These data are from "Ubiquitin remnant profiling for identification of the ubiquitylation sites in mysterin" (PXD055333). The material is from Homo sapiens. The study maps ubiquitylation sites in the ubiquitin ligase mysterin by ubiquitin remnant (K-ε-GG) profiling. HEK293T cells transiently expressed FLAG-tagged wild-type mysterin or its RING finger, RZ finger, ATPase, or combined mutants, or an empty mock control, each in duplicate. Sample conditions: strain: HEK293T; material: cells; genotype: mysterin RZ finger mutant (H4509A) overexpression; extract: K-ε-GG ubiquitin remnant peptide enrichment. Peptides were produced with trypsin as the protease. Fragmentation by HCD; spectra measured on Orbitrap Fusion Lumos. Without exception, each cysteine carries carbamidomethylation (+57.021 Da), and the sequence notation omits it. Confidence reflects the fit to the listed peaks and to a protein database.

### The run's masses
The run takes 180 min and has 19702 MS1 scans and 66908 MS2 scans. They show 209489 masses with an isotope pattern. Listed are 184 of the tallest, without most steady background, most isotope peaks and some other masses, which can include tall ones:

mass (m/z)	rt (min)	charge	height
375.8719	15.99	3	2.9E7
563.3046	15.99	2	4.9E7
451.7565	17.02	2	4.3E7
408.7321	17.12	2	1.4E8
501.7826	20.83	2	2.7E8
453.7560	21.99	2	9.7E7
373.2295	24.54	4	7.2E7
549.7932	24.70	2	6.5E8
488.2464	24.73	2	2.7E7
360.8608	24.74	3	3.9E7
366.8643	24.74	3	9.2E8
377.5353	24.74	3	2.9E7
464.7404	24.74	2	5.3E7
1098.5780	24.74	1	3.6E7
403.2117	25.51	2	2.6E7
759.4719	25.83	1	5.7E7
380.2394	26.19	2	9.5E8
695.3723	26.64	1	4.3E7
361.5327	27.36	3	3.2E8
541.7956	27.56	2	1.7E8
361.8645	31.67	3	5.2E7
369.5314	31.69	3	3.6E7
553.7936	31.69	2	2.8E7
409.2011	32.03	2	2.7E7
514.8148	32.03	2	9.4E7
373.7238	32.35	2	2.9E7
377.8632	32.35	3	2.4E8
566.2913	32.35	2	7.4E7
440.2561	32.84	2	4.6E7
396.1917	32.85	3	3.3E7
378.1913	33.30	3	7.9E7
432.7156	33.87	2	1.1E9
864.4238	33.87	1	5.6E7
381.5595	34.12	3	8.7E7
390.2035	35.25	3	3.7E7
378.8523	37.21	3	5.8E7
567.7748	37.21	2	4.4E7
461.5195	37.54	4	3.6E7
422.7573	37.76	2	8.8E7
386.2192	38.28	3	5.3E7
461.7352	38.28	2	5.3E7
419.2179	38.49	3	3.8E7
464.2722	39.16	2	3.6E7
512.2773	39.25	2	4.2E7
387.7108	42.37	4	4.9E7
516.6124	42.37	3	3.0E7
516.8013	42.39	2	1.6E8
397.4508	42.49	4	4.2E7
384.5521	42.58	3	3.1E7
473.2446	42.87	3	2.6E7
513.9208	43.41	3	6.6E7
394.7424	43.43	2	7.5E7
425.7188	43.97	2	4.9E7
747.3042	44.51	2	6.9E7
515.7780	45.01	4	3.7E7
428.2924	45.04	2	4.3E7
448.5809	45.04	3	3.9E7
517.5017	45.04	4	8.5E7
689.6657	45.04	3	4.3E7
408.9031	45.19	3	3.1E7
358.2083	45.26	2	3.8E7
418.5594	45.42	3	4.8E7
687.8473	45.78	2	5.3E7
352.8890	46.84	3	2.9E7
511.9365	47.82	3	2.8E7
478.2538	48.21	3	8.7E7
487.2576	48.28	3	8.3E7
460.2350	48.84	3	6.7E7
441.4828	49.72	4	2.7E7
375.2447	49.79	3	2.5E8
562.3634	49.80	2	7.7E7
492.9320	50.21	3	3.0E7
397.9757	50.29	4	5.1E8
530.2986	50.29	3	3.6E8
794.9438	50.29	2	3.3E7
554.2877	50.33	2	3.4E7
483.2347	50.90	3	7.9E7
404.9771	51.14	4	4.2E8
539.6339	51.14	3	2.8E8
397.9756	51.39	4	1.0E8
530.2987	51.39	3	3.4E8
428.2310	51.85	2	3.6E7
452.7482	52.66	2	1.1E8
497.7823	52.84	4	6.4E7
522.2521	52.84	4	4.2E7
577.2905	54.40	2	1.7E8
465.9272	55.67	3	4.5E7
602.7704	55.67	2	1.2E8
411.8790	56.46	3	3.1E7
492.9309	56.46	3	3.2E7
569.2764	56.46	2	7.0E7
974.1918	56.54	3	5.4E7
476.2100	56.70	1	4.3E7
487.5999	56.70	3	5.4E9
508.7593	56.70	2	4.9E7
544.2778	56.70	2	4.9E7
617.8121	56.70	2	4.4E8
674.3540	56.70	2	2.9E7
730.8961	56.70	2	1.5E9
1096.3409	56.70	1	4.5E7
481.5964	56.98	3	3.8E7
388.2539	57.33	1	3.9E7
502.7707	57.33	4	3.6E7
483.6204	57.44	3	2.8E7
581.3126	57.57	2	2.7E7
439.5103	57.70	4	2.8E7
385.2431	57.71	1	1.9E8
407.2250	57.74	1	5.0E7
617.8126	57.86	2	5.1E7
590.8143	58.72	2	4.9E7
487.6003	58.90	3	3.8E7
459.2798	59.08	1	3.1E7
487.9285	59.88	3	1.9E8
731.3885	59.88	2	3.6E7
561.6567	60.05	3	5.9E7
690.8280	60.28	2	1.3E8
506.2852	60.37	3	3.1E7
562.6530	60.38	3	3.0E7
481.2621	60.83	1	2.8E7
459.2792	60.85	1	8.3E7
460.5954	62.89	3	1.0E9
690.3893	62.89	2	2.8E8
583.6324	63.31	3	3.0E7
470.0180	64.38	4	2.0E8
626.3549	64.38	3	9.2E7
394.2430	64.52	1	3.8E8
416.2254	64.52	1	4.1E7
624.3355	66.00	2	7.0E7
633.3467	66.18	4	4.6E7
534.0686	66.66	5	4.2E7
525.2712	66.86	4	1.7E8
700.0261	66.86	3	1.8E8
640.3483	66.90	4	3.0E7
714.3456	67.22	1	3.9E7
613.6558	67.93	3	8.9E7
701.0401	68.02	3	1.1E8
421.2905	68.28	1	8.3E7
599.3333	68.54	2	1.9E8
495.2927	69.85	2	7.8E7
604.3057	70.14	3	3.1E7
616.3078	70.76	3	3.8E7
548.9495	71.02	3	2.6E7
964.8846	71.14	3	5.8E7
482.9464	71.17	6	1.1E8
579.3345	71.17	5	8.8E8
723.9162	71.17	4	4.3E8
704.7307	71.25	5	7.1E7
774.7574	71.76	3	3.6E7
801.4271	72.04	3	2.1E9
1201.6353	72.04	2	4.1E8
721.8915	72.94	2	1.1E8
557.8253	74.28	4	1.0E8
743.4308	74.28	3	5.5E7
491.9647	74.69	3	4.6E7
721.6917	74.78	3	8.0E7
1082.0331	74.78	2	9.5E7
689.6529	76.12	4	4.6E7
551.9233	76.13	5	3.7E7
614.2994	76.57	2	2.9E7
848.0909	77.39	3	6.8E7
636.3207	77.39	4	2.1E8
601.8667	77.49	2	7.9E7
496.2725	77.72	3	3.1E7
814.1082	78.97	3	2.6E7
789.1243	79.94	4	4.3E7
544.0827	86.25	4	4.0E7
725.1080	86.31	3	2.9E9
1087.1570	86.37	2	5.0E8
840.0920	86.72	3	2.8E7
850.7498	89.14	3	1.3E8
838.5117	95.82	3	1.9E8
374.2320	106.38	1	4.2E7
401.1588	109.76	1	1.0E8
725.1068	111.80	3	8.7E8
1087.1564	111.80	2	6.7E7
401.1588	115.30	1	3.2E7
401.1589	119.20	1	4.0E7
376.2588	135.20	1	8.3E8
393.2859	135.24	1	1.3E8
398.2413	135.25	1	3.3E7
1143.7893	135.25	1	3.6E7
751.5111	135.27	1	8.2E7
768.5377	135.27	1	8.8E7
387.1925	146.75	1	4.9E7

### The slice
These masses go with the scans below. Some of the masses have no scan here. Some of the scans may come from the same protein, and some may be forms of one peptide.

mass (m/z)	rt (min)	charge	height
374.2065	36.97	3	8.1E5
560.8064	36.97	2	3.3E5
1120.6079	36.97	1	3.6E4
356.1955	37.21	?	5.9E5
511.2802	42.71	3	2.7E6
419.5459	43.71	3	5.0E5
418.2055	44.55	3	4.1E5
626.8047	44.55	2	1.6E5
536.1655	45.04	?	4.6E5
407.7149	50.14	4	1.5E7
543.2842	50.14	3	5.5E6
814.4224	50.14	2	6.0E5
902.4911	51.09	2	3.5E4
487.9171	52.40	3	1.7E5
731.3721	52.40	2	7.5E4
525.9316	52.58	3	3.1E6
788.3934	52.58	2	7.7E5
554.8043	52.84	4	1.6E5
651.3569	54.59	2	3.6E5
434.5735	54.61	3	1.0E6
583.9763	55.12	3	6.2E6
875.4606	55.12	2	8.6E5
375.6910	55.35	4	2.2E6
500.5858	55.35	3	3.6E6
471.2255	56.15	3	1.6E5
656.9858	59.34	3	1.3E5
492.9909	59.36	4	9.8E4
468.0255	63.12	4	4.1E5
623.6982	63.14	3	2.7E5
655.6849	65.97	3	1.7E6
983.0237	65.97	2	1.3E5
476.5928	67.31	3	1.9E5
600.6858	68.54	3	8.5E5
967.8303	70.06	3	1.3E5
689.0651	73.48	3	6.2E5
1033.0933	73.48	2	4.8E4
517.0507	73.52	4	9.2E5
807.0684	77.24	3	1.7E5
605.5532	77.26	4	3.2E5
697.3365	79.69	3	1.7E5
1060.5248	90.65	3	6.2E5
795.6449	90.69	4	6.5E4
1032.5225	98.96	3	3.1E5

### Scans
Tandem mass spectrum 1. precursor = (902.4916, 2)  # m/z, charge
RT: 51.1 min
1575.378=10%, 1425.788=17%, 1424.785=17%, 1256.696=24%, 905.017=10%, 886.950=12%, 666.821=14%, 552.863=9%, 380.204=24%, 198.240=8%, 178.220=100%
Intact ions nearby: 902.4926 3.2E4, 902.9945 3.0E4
Likeliest peptide: K[GG]HPAPPPSNYEILVK [0.60]
Source protein: Exosome complex exonuclease RRP44 (DIS3, Q9Y2L1), if the peptide is right
Explained peaks: 1256.696 is y11, 1424.785 is y13, 380.204 is b2, 666.821 is b11^2, 1425.788 is y13+i

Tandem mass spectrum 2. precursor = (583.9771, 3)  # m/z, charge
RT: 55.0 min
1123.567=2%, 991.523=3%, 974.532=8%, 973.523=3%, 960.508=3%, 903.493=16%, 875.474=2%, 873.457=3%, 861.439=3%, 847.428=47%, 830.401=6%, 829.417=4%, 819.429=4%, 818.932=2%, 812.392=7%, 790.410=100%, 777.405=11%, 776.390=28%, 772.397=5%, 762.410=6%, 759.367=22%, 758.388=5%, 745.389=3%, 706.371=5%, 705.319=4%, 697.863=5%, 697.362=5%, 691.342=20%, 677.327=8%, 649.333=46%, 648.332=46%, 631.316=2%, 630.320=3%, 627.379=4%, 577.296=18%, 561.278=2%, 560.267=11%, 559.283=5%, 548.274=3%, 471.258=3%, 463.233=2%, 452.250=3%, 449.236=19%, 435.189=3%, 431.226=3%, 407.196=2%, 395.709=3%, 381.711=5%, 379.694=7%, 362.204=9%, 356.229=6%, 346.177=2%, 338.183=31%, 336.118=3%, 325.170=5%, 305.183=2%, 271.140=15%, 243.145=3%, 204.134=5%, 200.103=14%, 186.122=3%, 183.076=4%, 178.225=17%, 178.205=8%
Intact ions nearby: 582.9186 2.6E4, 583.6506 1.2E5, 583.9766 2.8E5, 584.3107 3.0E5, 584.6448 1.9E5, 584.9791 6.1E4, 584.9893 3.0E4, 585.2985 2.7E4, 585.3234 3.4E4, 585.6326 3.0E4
Likeliest peptide: IK[GG]GYDVIAQAQSGTGK [0.99]
Source protein: Eukaryotic initiation factor 4A-I (EIF4A1, P60842) (or a close relative)
Explained peaks: 204.134 is y2, 305.183 is y3, 362.204 is y4, 449.236 is y5, 577.296 is y6, 648.332 is y7, 776.390 is y8, 847.428 is y9, 960.508 is y10, 356.229 is b2, 691.342 is b5, 346.177 is b5^2, 790.410 is b6, 395.709 is b6^2, 903.493 is b7, 452.250 is b7^2, 974.532 is b8, 186.122 is y2-H2O, 431.226 is y5-H2O, 560.267 is y6-NH3, 630.320 is y7-H2O, 758.388 is y8-H2O, 759.367 is y8-NH3, 379.694 is y8-H2O^2, 829.417 is y9-H2O, 830.401 is y9-NH3, 559.283 is b4-NH3, 772.397 is b6-H2O, 200.103 is int. AQ, 271.140 is int. AQA, 336.118 is int. GYD, 435.189 is int. GYDV, 463.233 is int. K[GG]GY

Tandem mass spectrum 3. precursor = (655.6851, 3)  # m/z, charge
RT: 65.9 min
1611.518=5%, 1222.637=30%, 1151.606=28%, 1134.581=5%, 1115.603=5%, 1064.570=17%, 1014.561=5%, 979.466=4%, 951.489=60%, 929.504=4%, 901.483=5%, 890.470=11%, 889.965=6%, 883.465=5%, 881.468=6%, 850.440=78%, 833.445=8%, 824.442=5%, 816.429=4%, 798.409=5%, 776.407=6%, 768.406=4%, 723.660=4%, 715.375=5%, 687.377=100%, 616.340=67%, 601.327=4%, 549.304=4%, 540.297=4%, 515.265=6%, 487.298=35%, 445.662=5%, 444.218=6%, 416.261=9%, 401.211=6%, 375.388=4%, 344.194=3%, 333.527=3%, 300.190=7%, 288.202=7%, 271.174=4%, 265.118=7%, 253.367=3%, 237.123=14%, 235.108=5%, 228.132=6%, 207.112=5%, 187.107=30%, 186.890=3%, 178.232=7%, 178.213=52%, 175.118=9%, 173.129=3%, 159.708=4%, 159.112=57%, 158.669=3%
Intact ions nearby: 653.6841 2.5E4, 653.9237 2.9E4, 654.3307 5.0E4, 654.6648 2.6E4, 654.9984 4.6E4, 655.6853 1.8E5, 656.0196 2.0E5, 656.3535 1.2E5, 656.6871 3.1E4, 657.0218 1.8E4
Likeliest peptide: SVINSK[GG]ASLTYAEAQLR [0.99]
Source protein: Exosome complex exonuclease RRP44 (DIS3, Q9Y2L1)
Explained peaks: 175.118 is y1, 288.202 is y2, 416.261 is y3, 487.298 is y4, 616.340 is y5, 687.377 is y6, 344.194 is y6^2, 850.440 is y7, 951.489 is y8, 1064.570 is y9, 1151.606 is y10, 1222.637 is y11, 776.407 is y13^2, 889.965 is y15^2, 187.107 is b2, 300.190 is b3, 1014.561 is b9, 1115.603 is b10, 271.174 is y2-NH3, 1134.581 is y10-NH3, 881.468 is y15-NH3^2, 883.465 is b8-H2O, 549.304 is b10-H2O^2, 159.112 is a2, 207.112 is int. YA-CO, 228.132 is int. IN, 235.108 is int. YA, 237.123 is int. TY-CO, 265.118 is int. TY, 401.211 is int. SK[GG]A, 444.218 is int. NSK[GG], 890.470 is y15^2+i

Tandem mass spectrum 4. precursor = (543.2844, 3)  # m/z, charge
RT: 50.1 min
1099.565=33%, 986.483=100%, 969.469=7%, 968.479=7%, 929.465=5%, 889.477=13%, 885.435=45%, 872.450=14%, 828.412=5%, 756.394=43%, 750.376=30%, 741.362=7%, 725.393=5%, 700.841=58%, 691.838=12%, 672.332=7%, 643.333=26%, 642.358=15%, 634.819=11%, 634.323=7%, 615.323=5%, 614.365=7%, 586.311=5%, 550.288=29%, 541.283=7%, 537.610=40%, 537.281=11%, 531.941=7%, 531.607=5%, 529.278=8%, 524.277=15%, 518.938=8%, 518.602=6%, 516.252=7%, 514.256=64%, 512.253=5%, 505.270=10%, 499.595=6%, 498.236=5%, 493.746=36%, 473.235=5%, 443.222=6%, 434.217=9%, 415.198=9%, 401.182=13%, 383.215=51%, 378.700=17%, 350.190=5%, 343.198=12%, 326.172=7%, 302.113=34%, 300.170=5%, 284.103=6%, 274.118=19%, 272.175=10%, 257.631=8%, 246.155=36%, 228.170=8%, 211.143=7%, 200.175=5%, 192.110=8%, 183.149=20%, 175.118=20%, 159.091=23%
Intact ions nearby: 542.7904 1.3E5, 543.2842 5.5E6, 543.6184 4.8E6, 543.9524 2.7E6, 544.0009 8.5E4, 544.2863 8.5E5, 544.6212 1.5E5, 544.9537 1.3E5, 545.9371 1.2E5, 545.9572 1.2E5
Likeliest peptide: KVDWLTEK[GG]MHAR [0.99]
Source protein: Eukaryotic initiation factor 4A-I (EIF4A1, P60842) (or a close relative)
Explained peaks: 175.118 is y1, 246.155 is y2, 383.215 is y3, 192.110 is y3^2, 514.256 is y4, 257.631 is y4^2, 756.394 is y5, 378.700 is y5^2, 885.435 is y6, 443.222 is y6^2, 986.483 is y7, 493.746 is y7^2, 1099.565 is y8, 550.288 is y8^2, 643.333 is y9^2, 700.841 is y10^2, 750.376 is y11^2, 228.170 is b2, 343.198 is b3, 529.278 is b4, 642.358 is b5, 872.450 is b7, 434.217 is y6-H2O^2, 968.479 is y7-H2O, 541.283 is y8-H2O^2, 634.323 is y9-H2O^2, 634.819 is y9-NH3^2, 741.362 is y11-H2O^2, 211.143 is b2-NH3, 326.172 is b3-NH3, 512.253 is b4-NH3, 725.393 is b6-H2O, 200.175 is a2, 614.365 is a5, 537.281 is precursor-H2O^3, 537.610 is precursor-NH3^3, 272.175 is int. WL-CO, 274.118 is int. DW-CO, 300.170 is int. WL, 302.113 is int. DW, 401.182 is int. VDW, 415.198 is int. DWL, 473.235 is int. TEK[GG], 159.091 is Imm-W

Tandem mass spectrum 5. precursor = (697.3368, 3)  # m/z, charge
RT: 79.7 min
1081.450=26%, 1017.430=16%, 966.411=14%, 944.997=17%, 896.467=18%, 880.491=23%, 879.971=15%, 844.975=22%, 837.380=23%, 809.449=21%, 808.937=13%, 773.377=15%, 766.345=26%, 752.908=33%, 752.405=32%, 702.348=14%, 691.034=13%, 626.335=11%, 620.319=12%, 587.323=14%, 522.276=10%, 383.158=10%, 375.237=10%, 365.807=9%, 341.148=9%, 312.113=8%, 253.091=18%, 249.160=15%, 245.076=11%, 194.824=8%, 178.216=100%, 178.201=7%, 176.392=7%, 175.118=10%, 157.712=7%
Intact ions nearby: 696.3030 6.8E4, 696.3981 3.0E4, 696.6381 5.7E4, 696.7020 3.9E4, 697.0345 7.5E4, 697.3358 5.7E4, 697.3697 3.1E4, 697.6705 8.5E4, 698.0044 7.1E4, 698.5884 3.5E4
Likeliest peptide: YIK[GG]MFVLDEADEM[Oxidation]LSR [0.99]
Source protein: Eukaryotic initiation factor 4A-I (EIF4A1, P60842)
Explained peaks: 175.118 is y1, 375.237 is y3, 522.276 is y4, 766.345 is y6, 837.380 is y7, 966.411 is y8, 1081.450 is y9, 896.467 is b6, 702.348 is y6-CH4SO, 773.377 is y7-CH4SO, 249.160 is a2

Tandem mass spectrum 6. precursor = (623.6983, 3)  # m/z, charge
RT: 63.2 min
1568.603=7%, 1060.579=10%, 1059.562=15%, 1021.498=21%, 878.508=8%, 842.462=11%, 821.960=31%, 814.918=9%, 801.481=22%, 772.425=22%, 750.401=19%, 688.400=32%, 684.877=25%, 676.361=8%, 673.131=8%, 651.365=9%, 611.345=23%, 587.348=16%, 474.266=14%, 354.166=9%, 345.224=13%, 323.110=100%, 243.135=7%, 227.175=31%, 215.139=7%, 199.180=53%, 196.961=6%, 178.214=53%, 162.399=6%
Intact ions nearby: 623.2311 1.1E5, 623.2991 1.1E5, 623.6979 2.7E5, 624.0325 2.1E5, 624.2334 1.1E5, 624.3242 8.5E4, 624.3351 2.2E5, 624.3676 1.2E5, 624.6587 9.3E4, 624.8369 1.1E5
Likeliest peptide: ILVK[GG]K[GG]EELTLEGIR [0.90]
Source protein: Eukaryotic initiation factor 4A-I (EIF4A1, P60842)
Explained peaks: 345.224 is y3, 474.266 is y4, 587.348 is y5, 688.400 is y6, 801.481 is y7, 1059.562 is y9, 772.425 is y11^2, 821.960 is y12^2, 878.508 is y13^2, 227.175 is b2, 199.180 is a2, 215.139 is int. LT, 243.135 is int. EL

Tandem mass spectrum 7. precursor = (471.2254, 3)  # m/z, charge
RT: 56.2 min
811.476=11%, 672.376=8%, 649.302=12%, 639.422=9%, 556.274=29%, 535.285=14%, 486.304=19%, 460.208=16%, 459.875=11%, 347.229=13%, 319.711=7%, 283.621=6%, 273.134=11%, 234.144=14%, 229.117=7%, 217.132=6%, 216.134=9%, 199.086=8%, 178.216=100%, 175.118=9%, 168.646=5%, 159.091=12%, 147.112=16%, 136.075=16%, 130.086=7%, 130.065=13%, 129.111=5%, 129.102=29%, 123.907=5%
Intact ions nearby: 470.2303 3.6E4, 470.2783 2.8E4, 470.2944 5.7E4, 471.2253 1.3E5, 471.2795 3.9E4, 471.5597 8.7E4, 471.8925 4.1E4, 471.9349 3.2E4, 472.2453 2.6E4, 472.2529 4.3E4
Likeliest peptide: NWRPYCGMLSK [0.99]
Source protein: Exosome complex exonuclease RRP44 (DIS3, Q9Y2L1)
Explained peaks: 147.112 is y1, 234.144 is y2, 347.229 is y3, 535.285 is y5, 556.274 is y9^2, 649.302 is y10^2, 229.117 is b3^2, 129.102 is y1-H2O, 130.086 is y1-NH3, 216.134 is y2-H2O, 273.134 is a2, 136.075 is Imm-Y, 159.091 is Imm-W

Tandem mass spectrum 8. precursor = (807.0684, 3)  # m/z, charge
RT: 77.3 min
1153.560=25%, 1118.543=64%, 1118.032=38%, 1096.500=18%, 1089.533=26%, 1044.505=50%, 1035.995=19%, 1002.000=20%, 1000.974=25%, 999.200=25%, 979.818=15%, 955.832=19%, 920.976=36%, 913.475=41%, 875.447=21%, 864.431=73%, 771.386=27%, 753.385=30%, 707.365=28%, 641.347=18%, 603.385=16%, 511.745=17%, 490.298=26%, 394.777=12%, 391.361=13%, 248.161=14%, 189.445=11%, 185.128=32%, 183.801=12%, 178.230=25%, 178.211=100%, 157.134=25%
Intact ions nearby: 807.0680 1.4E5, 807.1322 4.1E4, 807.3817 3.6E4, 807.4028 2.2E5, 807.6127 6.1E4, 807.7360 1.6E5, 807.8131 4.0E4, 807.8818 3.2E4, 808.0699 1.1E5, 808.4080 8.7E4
Likeliest peptide: LAFSCIWEMNHNAEILK[GG]TK [0.85] or LAFSCIWEMNHNAEILKTK[GG] [0.15]
Source protein: Exosome complex exonuclease RRP44 (DIS3, Q9Y2L1)
Explained peaks under the best match: 248.161 is y2, 490.298 is y3, 603.385 is y4, 641.347 is y10^2, 771.386 is y12^2, 864.431 is y13^2, 920.976 is y14^2, 1000.974 is y15^2, 1044.505 is y16^2, 1118.032 is y17^2, 1153.560 is y18^2, 185.128 is b2, 1035.995 is y16-NH3^2, 157.134 is a2, 1118.543 is y17^2+i

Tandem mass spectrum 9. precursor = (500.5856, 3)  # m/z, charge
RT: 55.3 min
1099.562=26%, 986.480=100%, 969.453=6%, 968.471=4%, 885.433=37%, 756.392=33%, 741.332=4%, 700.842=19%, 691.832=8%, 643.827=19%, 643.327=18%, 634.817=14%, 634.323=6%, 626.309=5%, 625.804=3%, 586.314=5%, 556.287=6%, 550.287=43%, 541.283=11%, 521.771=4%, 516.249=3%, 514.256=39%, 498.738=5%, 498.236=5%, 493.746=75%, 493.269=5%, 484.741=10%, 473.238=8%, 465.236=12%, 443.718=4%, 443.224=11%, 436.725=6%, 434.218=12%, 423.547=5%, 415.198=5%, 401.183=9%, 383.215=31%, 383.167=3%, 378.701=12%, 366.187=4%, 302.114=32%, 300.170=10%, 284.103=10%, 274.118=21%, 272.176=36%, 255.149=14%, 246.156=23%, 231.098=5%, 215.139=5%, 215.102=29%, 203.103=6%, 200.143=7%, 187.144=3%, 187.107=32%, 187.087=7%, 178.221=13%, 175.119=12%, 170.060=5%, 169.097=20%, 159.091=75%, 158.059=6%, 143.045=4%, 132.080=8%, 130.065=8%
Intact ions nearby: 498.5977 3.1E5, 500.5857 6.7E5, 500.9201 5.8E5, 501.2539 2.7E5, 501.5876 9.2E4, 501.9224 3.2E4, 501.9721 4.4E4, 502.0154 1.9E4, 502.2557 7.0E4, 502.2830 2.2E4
Against scan 4, this peptide measures about 128.10 Da lighter. Shared peaks include that scan's y5, y5^2, y6, y6^2, y8, y8^2, y9^2 and y10^2. Shifted by that mass: scan 4's b3 to 215.102 (b2 here), b4 to 401.183 (b3 here).
Likeliest peptide: VDWLTEK[GG]MHAR [0.99]
Source protein: Eukaryotic initiation factor 4A-I (EIF4A1, P60842) (or a close relative)
Explained peaks: 175.119 is y1, 246.156 is y2, 383.215 is y3, 756.392 is y5, 378.701 is y5^2, 885.433 is y6, 443.224 is y6^2, 1099.562 is y8, 550.287 is y8^2, 643.327 is y9^2, 700.842 is y10^2, 215.102 is b2, 401.183 is b3, 986.480 is b7, 493.746 is b7^2, 366.187 is y3-NH3, 434.218 is y6-H2O^2, 541.283 is y8-H2O^2, 634.323 is y9-H2O^2, 634.817 is y9-NH3^2, 691.832 is y10-H2O^2, 383.167 is b3-H2O, 968.471 is b7-H2O, 969.453 is b7-NH3, 484.741 is b7-H2O^2, 187.107 is a2, 187.144 is int. LT-CO, 203.103 is int. TE-CO, 215.139 is int. LT, 231.098 is int. TE, 272.176 is int. WL-CO, 274.118 is int. DW-CO, 300.170 is int. WL, 302.114 is int. DW, 415.198 is int. DWL, 473.238 is int. TEK[GG], 159.091 is Imm-W, 643.827 is y9^2+i

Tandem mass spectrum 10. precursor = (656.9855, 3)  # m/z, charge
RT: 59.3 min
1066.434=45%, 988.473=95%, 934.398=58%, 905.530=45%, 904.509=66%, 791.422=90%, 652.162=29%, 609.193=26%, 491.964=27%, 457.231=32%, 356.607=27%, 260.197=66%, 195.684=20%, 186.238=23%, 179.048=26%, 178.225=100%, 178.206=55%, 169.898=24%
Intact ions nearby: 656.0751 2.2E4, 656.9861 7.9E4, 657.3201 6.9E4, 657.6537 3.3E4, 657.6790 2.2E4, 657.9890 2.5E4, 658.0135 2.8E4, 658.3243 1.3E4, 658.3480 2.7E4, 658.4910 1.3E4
Likeliest peptide: NWRPYCGMLSK[GG]SDIK [0.90]
Source protein: Exosome complex exonuclease RRP44 (DIS3, Q9Y2L1)
Explained peaks: 260.197 is y2, 791.422 is y6, 904.509 is y7, 457.231 is b3, 934.398 is b7

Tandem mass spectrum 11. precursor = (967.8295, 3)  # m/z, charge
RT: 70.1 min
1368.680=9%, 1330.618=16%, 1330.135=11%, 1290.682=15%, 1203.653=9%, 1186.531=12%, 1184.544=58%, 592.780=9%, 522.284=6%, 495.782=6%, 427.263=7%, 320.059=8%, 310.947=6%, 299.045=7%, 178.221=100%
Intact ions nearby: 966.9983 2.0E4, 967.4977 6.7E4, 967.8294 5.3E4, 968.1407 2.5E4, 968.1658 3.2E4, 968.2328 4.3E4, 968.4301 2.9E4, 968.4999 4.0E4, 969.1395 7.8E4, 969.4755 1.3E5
Likeliest peptide: HNINIGITNVDVK[GG]AIPADSPTDQEPK as its M+1 isotope [0.60]
Source protein: Choline/ethanolamine transporter FLVCR1 (FLVCR1, Q9Y5Y0), if the peptide is right
Explained peaks: 1184.544 is y11, 592.780 is y11^2, 1368.680 is y13, 1290.682 is b12, 427.263 is int. K[GG]AI

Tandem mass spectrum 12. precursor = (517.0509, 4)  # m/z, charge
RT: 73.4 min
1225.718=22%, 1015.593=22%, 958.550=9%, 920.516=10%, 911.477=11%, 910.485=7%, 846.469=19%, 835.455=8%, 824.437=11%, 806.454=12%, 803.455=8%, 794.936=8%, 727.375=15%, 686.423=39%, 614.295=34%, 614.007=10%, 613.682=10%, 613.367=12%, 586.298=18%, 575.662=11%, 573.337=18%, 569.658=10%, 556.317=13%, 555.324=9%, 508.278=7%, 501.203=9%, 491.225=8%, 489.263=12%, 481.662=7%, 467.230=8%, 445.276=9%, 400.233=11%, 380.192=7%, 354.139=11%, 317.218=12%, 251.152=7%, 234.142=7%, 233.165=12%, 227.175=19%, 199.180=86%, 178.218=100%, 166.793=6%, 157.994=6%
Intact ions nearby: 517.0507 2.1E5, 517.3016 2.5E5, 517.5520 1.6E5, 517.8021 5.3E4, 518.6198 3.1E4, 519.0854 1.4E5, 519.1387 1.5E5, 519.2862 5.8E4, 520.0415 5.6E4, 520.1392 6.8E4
Likeliest peptide: IIFSEHLPLSK[GG]LQQGIK [0.99]
Source protein: Exosome complex exonuclease RRP44 (DIS3, Q9Y2L1)
Explained peaks: 317.218 is y3, 445.276 is y4, 573.337 is y5, 686.423 is y6, 1015.593 is y8, 1225.718 is y10, 613.367 is y10^2, 846.469 is y14^2, 613.682 is y15^3, 227.175 is b2, 727.375 is b6, 556.317 is y5-NH3, 199.180 is a2, 251.152 is int. HL, 354.139 is int. SEH, 380.192 is int. EHL

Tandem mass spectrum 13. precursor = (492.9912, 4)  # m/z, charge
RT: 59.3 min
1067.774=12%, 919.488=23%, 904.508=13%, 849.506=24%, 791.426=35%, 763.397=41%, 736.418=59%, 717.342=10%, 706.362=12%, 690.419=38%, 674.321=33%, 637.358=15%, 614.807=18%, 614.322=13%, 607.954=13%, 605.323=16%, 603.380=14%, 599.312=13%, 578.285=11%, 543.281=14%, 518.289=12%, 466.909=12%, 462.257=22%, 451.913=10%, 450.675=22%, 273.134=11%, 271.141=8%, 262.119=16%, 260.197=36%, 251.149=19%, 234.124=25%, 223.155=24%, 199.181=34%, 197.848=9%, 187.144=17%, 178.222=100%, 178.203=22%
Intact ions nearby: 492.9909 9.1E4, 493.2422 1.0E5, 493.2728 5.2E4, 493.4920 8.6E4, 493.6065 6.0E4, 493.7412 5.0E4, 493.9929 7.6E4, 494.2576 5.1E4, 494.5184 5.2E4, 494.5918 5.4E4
Same neutral mass as scan 10, at another charge and at about the same time. The peaks in common include scan 10's y2, y6 and y7.
Likeliest peptide: NWRPYCGMLSK[GG]SDIK [0.90]
Source protein: Exosome complex exonuclease RRP44 (DIS3, Q9Y2L1)
Explained peaks: 260.197 is y2, 462.257 is y4, 791.426 is y6, 904.508 is y7, 717.342 is b5, 273.134 is a2

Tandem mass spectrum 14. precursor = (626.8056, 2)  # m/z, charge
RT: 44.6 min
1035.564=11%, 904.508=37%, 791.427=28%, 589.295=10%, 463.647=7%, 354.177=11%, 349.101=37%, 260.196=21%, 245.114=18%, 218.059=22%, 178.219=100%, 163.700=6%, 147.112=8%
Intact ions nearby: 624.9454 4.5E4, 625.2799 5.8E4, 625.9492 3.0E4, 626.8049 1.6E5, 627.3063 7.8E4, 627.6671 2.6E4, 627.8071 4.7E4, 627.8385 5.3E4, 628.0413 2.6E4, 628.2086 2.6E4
Relative to scan 10, this peptide measures about 716.34 Da lighter. Recurring here: scan 10's y2, y6 and y7. Shifted by that mass: that scan's b7 to 218.059 (b2 here).
Likeliest peptide: CGMLSK[GG]SDIK [0.99]
Source protein: Exosome complex exonuclease RRP44 (DIS3, Q9Y2L1)
Explained peaks: 147.112 is y1, 260.196 is y2, 791.427 is y6, 904.508 is y7, 218.059 is b2, 349.101 is b3

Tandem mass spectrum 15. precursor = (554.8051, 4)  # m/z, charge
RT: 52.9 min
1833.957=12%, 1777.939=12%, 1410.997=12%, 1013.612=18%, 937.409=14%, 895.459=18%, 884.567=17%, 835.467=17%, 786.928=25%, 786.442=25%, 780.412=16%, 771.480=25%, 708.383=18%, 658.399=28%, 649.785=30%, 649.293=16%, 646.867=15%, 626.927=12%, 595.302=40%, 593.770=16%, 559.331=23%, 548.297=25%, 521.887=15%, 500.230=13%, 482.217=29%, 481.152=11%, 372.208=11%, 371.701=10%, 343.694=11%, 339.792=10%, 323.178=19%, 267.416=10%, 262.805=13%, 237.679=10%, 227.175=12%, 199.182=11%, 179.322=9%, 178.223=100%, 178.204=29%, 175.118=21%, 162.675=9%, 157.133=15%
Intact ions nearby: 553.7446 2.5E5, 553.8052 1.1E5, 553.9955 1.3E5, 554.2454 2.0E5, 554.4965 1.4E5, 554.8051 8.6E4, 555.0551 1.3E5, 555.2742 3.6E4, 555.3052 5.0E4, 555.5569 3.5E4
Likeliest peptide: K[GG]HPAPPPSNYEILVK[GG]AAR [0.85]
Source protein: Exosome complex exonuclease RRP44 (DIS3, Q9Y2L1)
Explained peaks: 175.118 is y1, 559.331 is y4, 658.399 is y5, 771.480 is y6, 884.567 is y7, 1013.612 is y8, 786.442 is y13^2, 548.297 is b4, 323.178 is b5^2, 371.701 is b6^2

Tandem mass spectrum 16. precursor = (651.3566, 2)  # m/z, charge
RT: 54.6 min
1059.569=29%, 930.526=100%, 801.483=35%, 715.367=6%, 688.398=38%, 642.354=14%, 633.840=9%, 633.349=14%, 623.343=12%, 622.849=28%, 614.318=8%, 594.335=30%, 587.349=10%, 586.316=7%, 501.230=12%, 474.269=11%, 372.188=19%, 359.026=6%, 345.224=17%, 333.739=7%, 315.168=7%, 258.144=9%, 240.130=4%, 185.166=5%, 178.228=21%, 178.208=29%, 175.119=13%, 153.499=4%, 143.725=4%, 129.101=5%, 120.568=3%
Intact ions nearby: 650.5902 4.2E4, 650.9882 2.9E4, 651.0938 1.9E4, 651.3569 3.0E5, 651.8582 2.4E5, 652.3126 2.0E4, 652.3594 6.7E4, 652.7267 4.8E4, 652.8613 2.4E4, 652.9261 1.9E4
Against scan 6, this peptide measures about 567.37 Da lighter. The peaks in common include that scan's y3, y4, y5, y6, y7 and y9.
Likeliest peptide: K[GG]EELTLEGIR [0.99]
Source protein: Eukaryotic initiation factor 4A-I (EIF4A1, P60842)
Explained peaks: 175.119 is y1, 345.224 is y3, 474.269 is y4, 587.349 is y5, 688.398 is y6, 801.483 is y7, 930.526 is y8, 1059.569 is y9, 372.188 is b2, 501.230 is b3, 614.318 is b4, 715.367 is b5, 586.316 is a4, 642.354 is precursor-H2O^2

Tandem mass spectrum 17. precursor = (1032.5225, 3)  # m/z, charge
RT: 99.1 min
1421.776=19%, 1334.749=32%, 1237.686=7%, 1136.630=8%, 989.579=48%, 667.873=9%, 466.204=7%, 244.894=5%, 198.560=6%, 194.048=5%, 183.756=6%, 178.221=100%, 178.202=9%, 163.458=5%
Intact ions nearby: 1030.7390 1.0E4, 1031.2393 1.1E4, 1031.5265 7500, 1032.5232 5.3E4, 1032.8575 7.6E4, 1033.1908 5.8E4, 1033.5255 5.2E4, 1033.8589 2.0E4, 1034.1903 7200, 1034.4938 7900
Likeliest peptide: TDTAK[GG]SLAESLDQAESPTFPYLNTLLR [0.60]
Source protein: Exosome complex exonuclease RRP44 (DIS3, Q9Y2L1), if the peptide is right
Explained peaks: 989.579 is y8, 1136.630 is y9, 1237.686 is y10, 1334.749 is y11, 667.873 is y11^2, 1421.776 is y12

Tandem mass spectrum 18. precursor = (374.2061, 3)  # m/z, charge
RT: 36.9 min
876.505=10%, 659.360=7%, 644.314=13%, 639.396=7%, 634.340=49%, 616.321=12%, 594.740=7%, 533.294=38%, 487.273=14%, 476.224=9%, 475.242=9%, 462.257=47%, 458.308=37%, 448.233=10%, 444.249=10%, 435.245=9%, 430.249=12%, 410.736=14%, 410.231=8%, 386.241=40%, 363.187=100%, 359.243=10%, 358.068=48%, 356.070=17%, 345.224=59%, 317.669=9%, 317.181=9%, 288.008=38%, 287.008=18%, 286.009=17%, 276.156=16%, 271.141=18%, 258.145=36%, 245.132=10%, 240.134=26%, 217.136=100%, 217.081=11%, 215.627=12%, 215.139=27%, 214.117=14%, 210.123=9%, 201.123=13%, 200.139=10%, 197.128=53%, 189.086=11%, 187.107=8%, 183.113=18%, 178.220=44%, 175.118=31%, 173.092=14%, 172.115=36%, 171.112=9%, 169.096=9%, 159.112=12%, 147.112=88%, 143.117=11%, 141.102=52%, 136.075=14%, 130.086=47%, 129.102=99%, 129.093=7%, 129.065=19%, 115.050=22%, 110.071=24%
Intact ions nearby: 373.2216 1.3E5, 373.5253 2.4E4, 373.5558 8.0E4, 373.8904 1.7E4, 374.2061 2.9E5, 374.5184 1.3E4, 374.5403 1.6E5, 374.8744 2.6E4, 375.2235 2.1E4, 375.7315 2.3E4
Likeliest peptide: MLK[GG]TAVSEK [0.99]
Source protein: Exosome complex exonuclease RRP44 (DIS3, Q9Y2L1)
Explained peaks: 147.112 is y1, 276.156 is y2, 363.187 is y3, 462.257 is y4, 533.294 is y5, 634.340 is y6, 317.669 is y6^2, 245.132 is b2, 487.273 is b3, 659.360 is b5, 129.102 is y1-H2O, 130.086 is y1-NH3, 258.145 is y2-H2O, 173.092 is y3-H2O^2, 444.249 is y4-H2O, 217.136 is a2

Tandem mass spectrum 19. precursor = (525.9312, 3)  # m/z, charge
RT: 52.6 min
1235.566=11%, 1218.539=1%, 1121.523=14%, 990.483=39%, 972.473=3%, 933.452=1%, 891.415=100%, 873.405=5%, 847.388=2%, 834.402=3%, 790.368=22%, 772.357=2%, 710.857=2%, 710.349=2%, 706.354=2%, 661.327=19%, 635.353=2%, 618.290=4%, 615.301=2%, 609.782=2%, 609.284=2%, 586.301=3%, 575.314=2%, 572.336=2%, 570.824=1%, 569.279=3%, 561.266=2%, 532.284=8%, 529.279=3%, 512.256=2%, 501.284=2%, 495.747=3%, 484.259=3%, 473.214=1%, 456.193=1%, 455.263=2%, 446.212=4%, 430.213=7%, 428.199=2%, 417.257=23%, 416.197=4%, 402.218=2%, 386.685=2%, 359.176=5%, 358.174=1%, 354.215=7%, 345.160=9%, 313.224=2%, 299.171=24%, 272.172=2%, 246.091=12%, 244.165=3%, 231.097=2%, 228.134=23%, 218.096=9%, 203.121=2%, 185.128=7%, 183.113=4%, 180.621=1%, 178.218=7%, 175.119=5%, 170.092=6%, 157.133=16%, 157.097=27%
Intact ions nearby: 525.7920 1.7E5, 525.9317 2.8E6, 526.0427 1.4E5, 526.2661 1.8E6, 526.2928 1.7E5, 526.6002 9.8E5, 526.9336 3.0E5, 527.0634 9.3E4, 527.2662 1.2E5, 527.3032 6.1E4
Likeliest peptide: GVAINMVTEEDK[GG]R [0.99]
Source protein: Eukaryotic initiation factor 4A-I (EIF4A1, P60842)
Explained peaks: 175.119 is y1, 417.257 is y2, 532.284 is y3, 661.327 is y4, 790.368 is y5, 891.415 is y6, 446.212 is y6^2, 990.483 is y7, 495.747 is y7^2, 1121.523 is y8, 561.266 is y8^2, 1235.566 is y9, 618.290 is y9^2, 710.349 is y11^2, 157.097 is b2, 228.134 is b3, 455.263 is b5, 586.301 is b6, 772.357 is y5-H2O, 386.685 is y5-H2O^2, 873.405 is y6-H2O, 972.473 is y7-H2O, 1218.539 is y9-NH3, 609.284 is y9-H2O^2, 569.279 is b6-NH3, 157.133 is int. AI-CO, 185.128 is int. AI, 218.096 is int. NM-CO, 231.097 is int. TE, 246.091 is int. NM, 299.171 is int. AIN, 345.160 is int. NMV, 358.174 is int. DK[GG], 359.176 is int. INM, 430.213 is int. AINM, 710.857 is y11^2+i

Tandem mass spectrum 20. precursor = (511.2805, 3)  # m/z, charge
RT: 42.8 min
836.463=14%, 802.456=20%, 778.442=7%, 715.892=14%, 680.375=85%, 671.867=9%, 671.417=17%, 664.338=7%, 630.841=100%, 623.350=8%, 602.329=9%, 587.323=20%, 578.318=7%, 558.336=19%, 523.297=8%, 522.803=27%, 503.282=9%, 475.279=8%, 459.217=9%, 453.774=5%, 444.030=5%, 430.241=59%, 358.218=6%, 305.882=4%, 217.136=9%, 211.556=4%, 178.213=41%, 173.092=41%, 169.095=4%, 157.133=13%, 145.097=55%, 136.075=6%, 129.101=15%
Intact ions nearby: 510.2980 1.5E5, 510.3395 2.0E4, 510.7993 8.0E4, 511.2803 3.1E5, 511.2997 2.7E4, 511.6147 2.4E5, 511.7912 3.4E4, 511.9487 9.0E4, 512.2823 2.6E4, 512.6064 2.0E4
Likeliest peptide: TAVSEK[GG]MLKPTGR [0.99]
Source protein: Exosome complex exonuclease RRP44 (DIS3, Q9Y2L1)
Explained peaks: 430.241 is y4, 558.336 is y5, 671.417 is y6, 802.456 is y7, 522.803 is y8^2, 587.323 is y9^2, 630.841 is y10^2, 680.375 is y11^2, 715.892 is y12^2, 173.092 is b2, 578.318 is y9-H2O^2, 671.867 is y11-NH3^2, 145.097 is a2, 459.217 is int. SEK[GG]

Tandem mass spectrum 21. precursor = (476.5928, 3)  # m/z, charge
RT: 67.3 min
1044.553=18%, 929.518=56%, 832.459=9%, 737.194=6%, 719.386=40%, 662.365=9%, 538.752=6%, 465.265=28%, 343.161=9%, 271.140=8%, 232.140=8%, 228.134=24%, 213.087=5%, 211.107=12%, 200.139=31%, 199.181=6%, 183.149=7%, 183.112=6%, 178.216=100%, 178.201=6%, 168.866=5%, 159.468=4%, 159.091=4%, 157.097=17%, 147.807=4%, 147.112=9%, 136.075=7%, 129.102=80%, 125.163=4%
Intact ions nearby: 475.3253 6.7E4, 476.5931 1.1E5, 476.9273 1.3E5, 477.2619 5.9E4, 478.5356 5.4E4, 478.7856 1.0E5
Likeliest peptide: GVNLDPLGK[GG]WSK [0.99]
Source protein: 28S rRNA (cytosine(4447)-C(5))-methyltransferase (NOP2, P46087)
Explained peaks: 147.112 is y1, 662.365 is y4, 719.386 is y5, 832.459 is y6, 929.518 is y7, 465.265 is y7^2, 1044.553 is y8, 157.097 is b2, 271.140 is b3, 129.102 is a2, 200.139 is int. NL-CO, 213.087 is int. DP, 228.134 is int. NL, 343.161 is int. NLD, 159.091 is Imm-W

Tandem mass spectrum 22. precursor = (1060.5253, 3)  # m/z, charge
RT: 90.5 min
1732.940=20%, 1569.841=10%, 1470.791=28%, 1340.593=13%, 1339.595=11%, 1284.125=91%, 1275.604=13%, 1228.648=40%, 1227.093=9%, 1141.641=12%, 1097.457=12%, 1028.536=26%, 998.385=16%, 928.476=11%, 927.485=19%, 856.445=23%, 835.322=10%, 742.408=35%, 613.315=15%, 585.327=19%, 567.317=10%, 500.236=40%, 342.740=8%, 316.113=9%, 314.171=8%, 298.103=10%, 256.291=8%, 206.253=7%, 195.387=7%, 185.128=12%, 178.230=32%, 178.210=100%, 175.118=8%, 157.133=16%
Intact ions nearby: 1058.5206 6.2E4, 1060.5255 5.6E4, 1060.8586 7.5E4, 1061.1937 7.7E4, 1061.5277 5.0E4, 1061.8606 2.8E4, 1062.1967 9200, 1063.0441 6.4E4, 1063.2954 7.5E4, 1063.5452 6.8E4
Likeliest peptide: AIEEGIPAFTCEEYVK[GG]SLTANPELIDR [0.99]
Source protein: Exosome complex exonuclease RRP44 (DIS3, Q9Y2L1)
Explained peaks: 175.118 is y1, 742.408 is y6, 856.445 is y7, 927.485 is y8, 1028.536 is y9, 1228.648 is y11, 1470.791 is y12, 1569.841 is y13, 1732.940 is y14, 1284.125 is y21^2, 185.128 is b2, 314.171 is b3, 500.236 is b5, 613.315 is b6, 928.476 is b9, 1227.093 is y20-NH3^2, 1275.604 is y21-NH3^2, 157.133 is a2, 585.327 is a6, 298.103 is int. EEG-H2O, 316.113 is int. EEG

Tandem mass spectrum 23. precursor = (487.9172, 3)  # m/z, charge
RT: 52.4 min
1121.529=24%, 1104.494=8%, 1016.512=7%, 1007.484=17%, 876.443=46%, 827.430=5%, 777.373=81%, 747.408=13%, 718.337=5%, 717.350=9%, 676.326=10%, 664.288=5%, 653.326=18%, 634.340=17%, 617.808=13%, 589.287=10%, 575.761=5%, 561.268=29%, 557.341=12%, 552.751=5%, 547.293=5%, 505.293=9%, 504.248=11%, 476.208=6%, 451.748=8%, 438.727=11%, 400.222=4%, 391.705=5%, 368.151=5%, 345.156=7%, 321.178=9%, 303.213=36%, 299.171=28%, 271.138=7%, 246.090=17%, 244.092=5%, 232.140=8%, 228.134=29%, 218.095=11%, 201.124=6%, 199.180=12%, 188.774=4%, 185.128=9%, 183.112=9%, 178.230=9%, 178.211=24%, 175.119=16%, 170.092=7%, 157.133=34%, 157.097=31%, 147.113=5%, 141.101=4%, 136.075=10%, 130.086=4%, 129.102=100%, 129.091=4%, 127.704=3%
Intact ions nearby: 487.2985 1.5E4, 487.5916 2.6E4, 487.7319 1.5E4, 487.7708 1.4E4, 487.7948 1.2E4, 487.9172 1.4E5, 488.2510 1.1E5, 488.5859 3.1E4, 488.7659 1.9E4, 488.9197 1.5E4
Compared with scan 19, this peptide measures about 114.04 Da lighter. Recurring here: scan 19's b2, b3 and y1. Moved by the same mass, divided by the ion's charge: scan 19's y2 to 303.213, y5 to 676.326, y6 to 777.373, y7 to 876.443, y7^2 to 438.727.
Likeliest peptide: GVAINMVTEEDKR [0.99]
Source protein: Eukaryotic initiation factor 4A-I (EIF4A1, P60842)
Explained peaks: 175.119 is y1, 303.213 is y2, 676.326 is y5, 777.373 is y6, 876.443 is y7, 438.727 is y7^2, 1007.484 is y8, 504.248 is y8^2, 1121.529 is y9, 561.268 is y9^2, 617.808 is y10^2, 653.326 is y11^2, 157.097 is b2, 228.134 is b3, 1104.494 is y9-NH3, 552.751 is y9-NH3^2, 129.102 is a2, 157.133 is int. AI-CO, 183.112 is int. VT-H2O, 185.128 is int. AI, 201.124 is int. VT, 218.095 is int. NM-CO, 246.090 is int. NM, 299.171 is int. AIN

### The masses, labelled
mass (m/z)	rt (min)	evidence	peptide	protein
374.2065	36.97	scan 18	MLK[GG]TAVSEK	DIS3
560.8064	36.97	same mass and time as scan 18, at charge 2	MLK[GG]TAVSEK	DIS3
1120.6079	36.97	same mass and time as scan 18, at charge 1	MLK[GG]TAVSEK	DIS3
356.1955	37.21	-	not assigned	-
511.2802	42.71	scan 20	TAVSEK[GG]MLKPTGR	DIS3
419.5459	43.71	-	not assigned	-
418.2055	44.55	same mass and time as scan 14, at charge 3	CGMLSK[GG]SDIK	DIS3
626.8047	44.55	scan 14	CGMLSK[GG]SDIK	DIS3
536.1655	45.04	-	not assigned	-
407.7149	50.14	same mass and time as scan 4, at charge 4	KVDWLTEK[GG]MHAR	EIF4A1 (or a close relative)
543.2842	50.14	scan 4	KVDWLTEK[GG]MHAR	EIF4A1 (or a close relative)
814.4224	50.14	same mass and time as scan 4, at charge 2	KVDWLTEK[GG]MHAR	EIF4A1 (or a close relative)
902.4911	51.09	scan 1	K[GG]HPAPPPSNYEILVK (uncertain)	DIS3, if the peptide is right
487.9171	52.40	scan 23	GVAINMVTEEDKR	EIF4A1
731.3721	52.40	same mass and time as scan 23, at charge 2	GVAINMVTEEDKR	EIF4A1
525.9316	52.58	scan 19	GVAINMVTEEDK[GG]R	EIF4A1
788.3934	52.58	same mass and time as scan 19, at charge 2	GVAINMVTEEDK[GG]R	EIF4A1
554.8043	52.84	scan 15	K[GG]HPAPPPSNYEILVK[GG]AAR	DIS3
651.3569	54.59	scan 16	K[GG]EELTLEGIR	EIF4A1
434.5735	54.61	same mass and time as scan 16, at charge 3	K[GG]EELTLEGIR	EIF4A1
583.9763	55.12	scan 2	IK[GG]GYDVIAQAQSGTGK	EIF4A1 (or a close relative)
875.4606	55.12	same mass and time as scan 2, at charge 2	IK[GG]GYDVIAQAQSGTGK	EIF4A1 (or a close relative)
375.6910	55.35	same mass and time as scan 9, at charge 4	VDWLTEK[GG]MHAR	EIF4A1 (or a close relative)
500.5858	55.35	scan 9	VDWLTEK[GG]MHAR	EIF4A1 (or a close relative)
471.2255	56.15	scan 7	NWRPYCGMLSK	DIS3
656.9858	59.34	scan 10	NWRPYCGMLSK[GG]SDIK	DIS3
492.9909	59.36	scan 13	NWRPYCGMLSK[GG]SDIK	DIS3
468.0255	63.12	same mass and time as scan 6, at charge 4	ILVK[GG]K[GG]EELTLEGIR	EIF4A1
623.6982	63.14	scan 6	ILVK[GG]K[GG]EELTLEGIR	EIF4A1
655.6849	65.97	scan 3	SVINSK[GG]ASLTYAEAQLR	DIS3
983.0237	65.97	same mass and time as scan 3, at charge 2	SVINSK[GG]ASLTYAEAQLR	DIS3
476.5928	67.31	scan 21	GVNLDPLGK[GG]WSK	NOP2
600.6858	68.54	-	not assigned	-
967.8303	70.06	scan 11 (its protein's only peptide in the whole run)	HNINIGITNVDVK[GG]AIPADSPTDQEPK as its M+1 isotope (uncertain)	FLVCR1, if the peptide is right (rests on one peptide)
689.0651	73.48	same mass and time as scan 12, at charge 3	IIFSEHLPLSK[GG]LQQGIK	DIS3
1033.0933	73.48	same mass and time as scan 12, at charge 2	IIFSEHLPLSK[GG]LQQGIK	DIS3
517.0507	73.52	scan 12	IIFSEHLPLSK[GG]LQQGIK	DIS3
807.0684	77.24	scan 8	LAFSCIWEMNHNAEILK[GG]TK (site uncertain)	DIS3
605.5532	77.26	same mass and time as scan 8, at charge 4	LAFSCIWEMNHNAEILK[GG]TK (site uncertain)	DIS3
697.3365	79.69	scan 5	YIK[GG]MFVLDEADEM[Oxidation]LSR	EIF4A1
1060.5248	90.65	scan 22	AIEEGIPAFTCEEYVK[GG]SLTANPELIDR	DIS3
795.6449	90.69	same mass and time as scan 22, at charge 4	AIEEGIPAFTCEEYVK[GG]SLTANPELIDR	DIS3
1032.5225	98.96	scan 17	TDTAK[GG]SLAESLDQAESPTFPYLNTLLR (uncertain)	DIS3, if the peptide is right

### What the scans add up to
- Scans 2, 4, 5, 6, 9, 16, 19 and 23: 7 peptides of Eukaryotic initiation factor 4A-I (EIF4A1, P60842). These scans cover residues 67-82, 175-190, 234-247, 284-295 and 370-382 of its 406 residues. 3 of the peptides could also come from a close relative.
- Scans 3, 7, 8, 10, 12, 13, 14, 15, 18, 20 and 22: 10 peptides of Exosome complex exonuclease RRP44 (DIS3, Q9Y2L1). These scans cover residues 184-210, 226-242, 329-344, 352-366, 558-576, 580-596 and 690-707 of its 958 residues. Scans 1 and 17 may belong here too.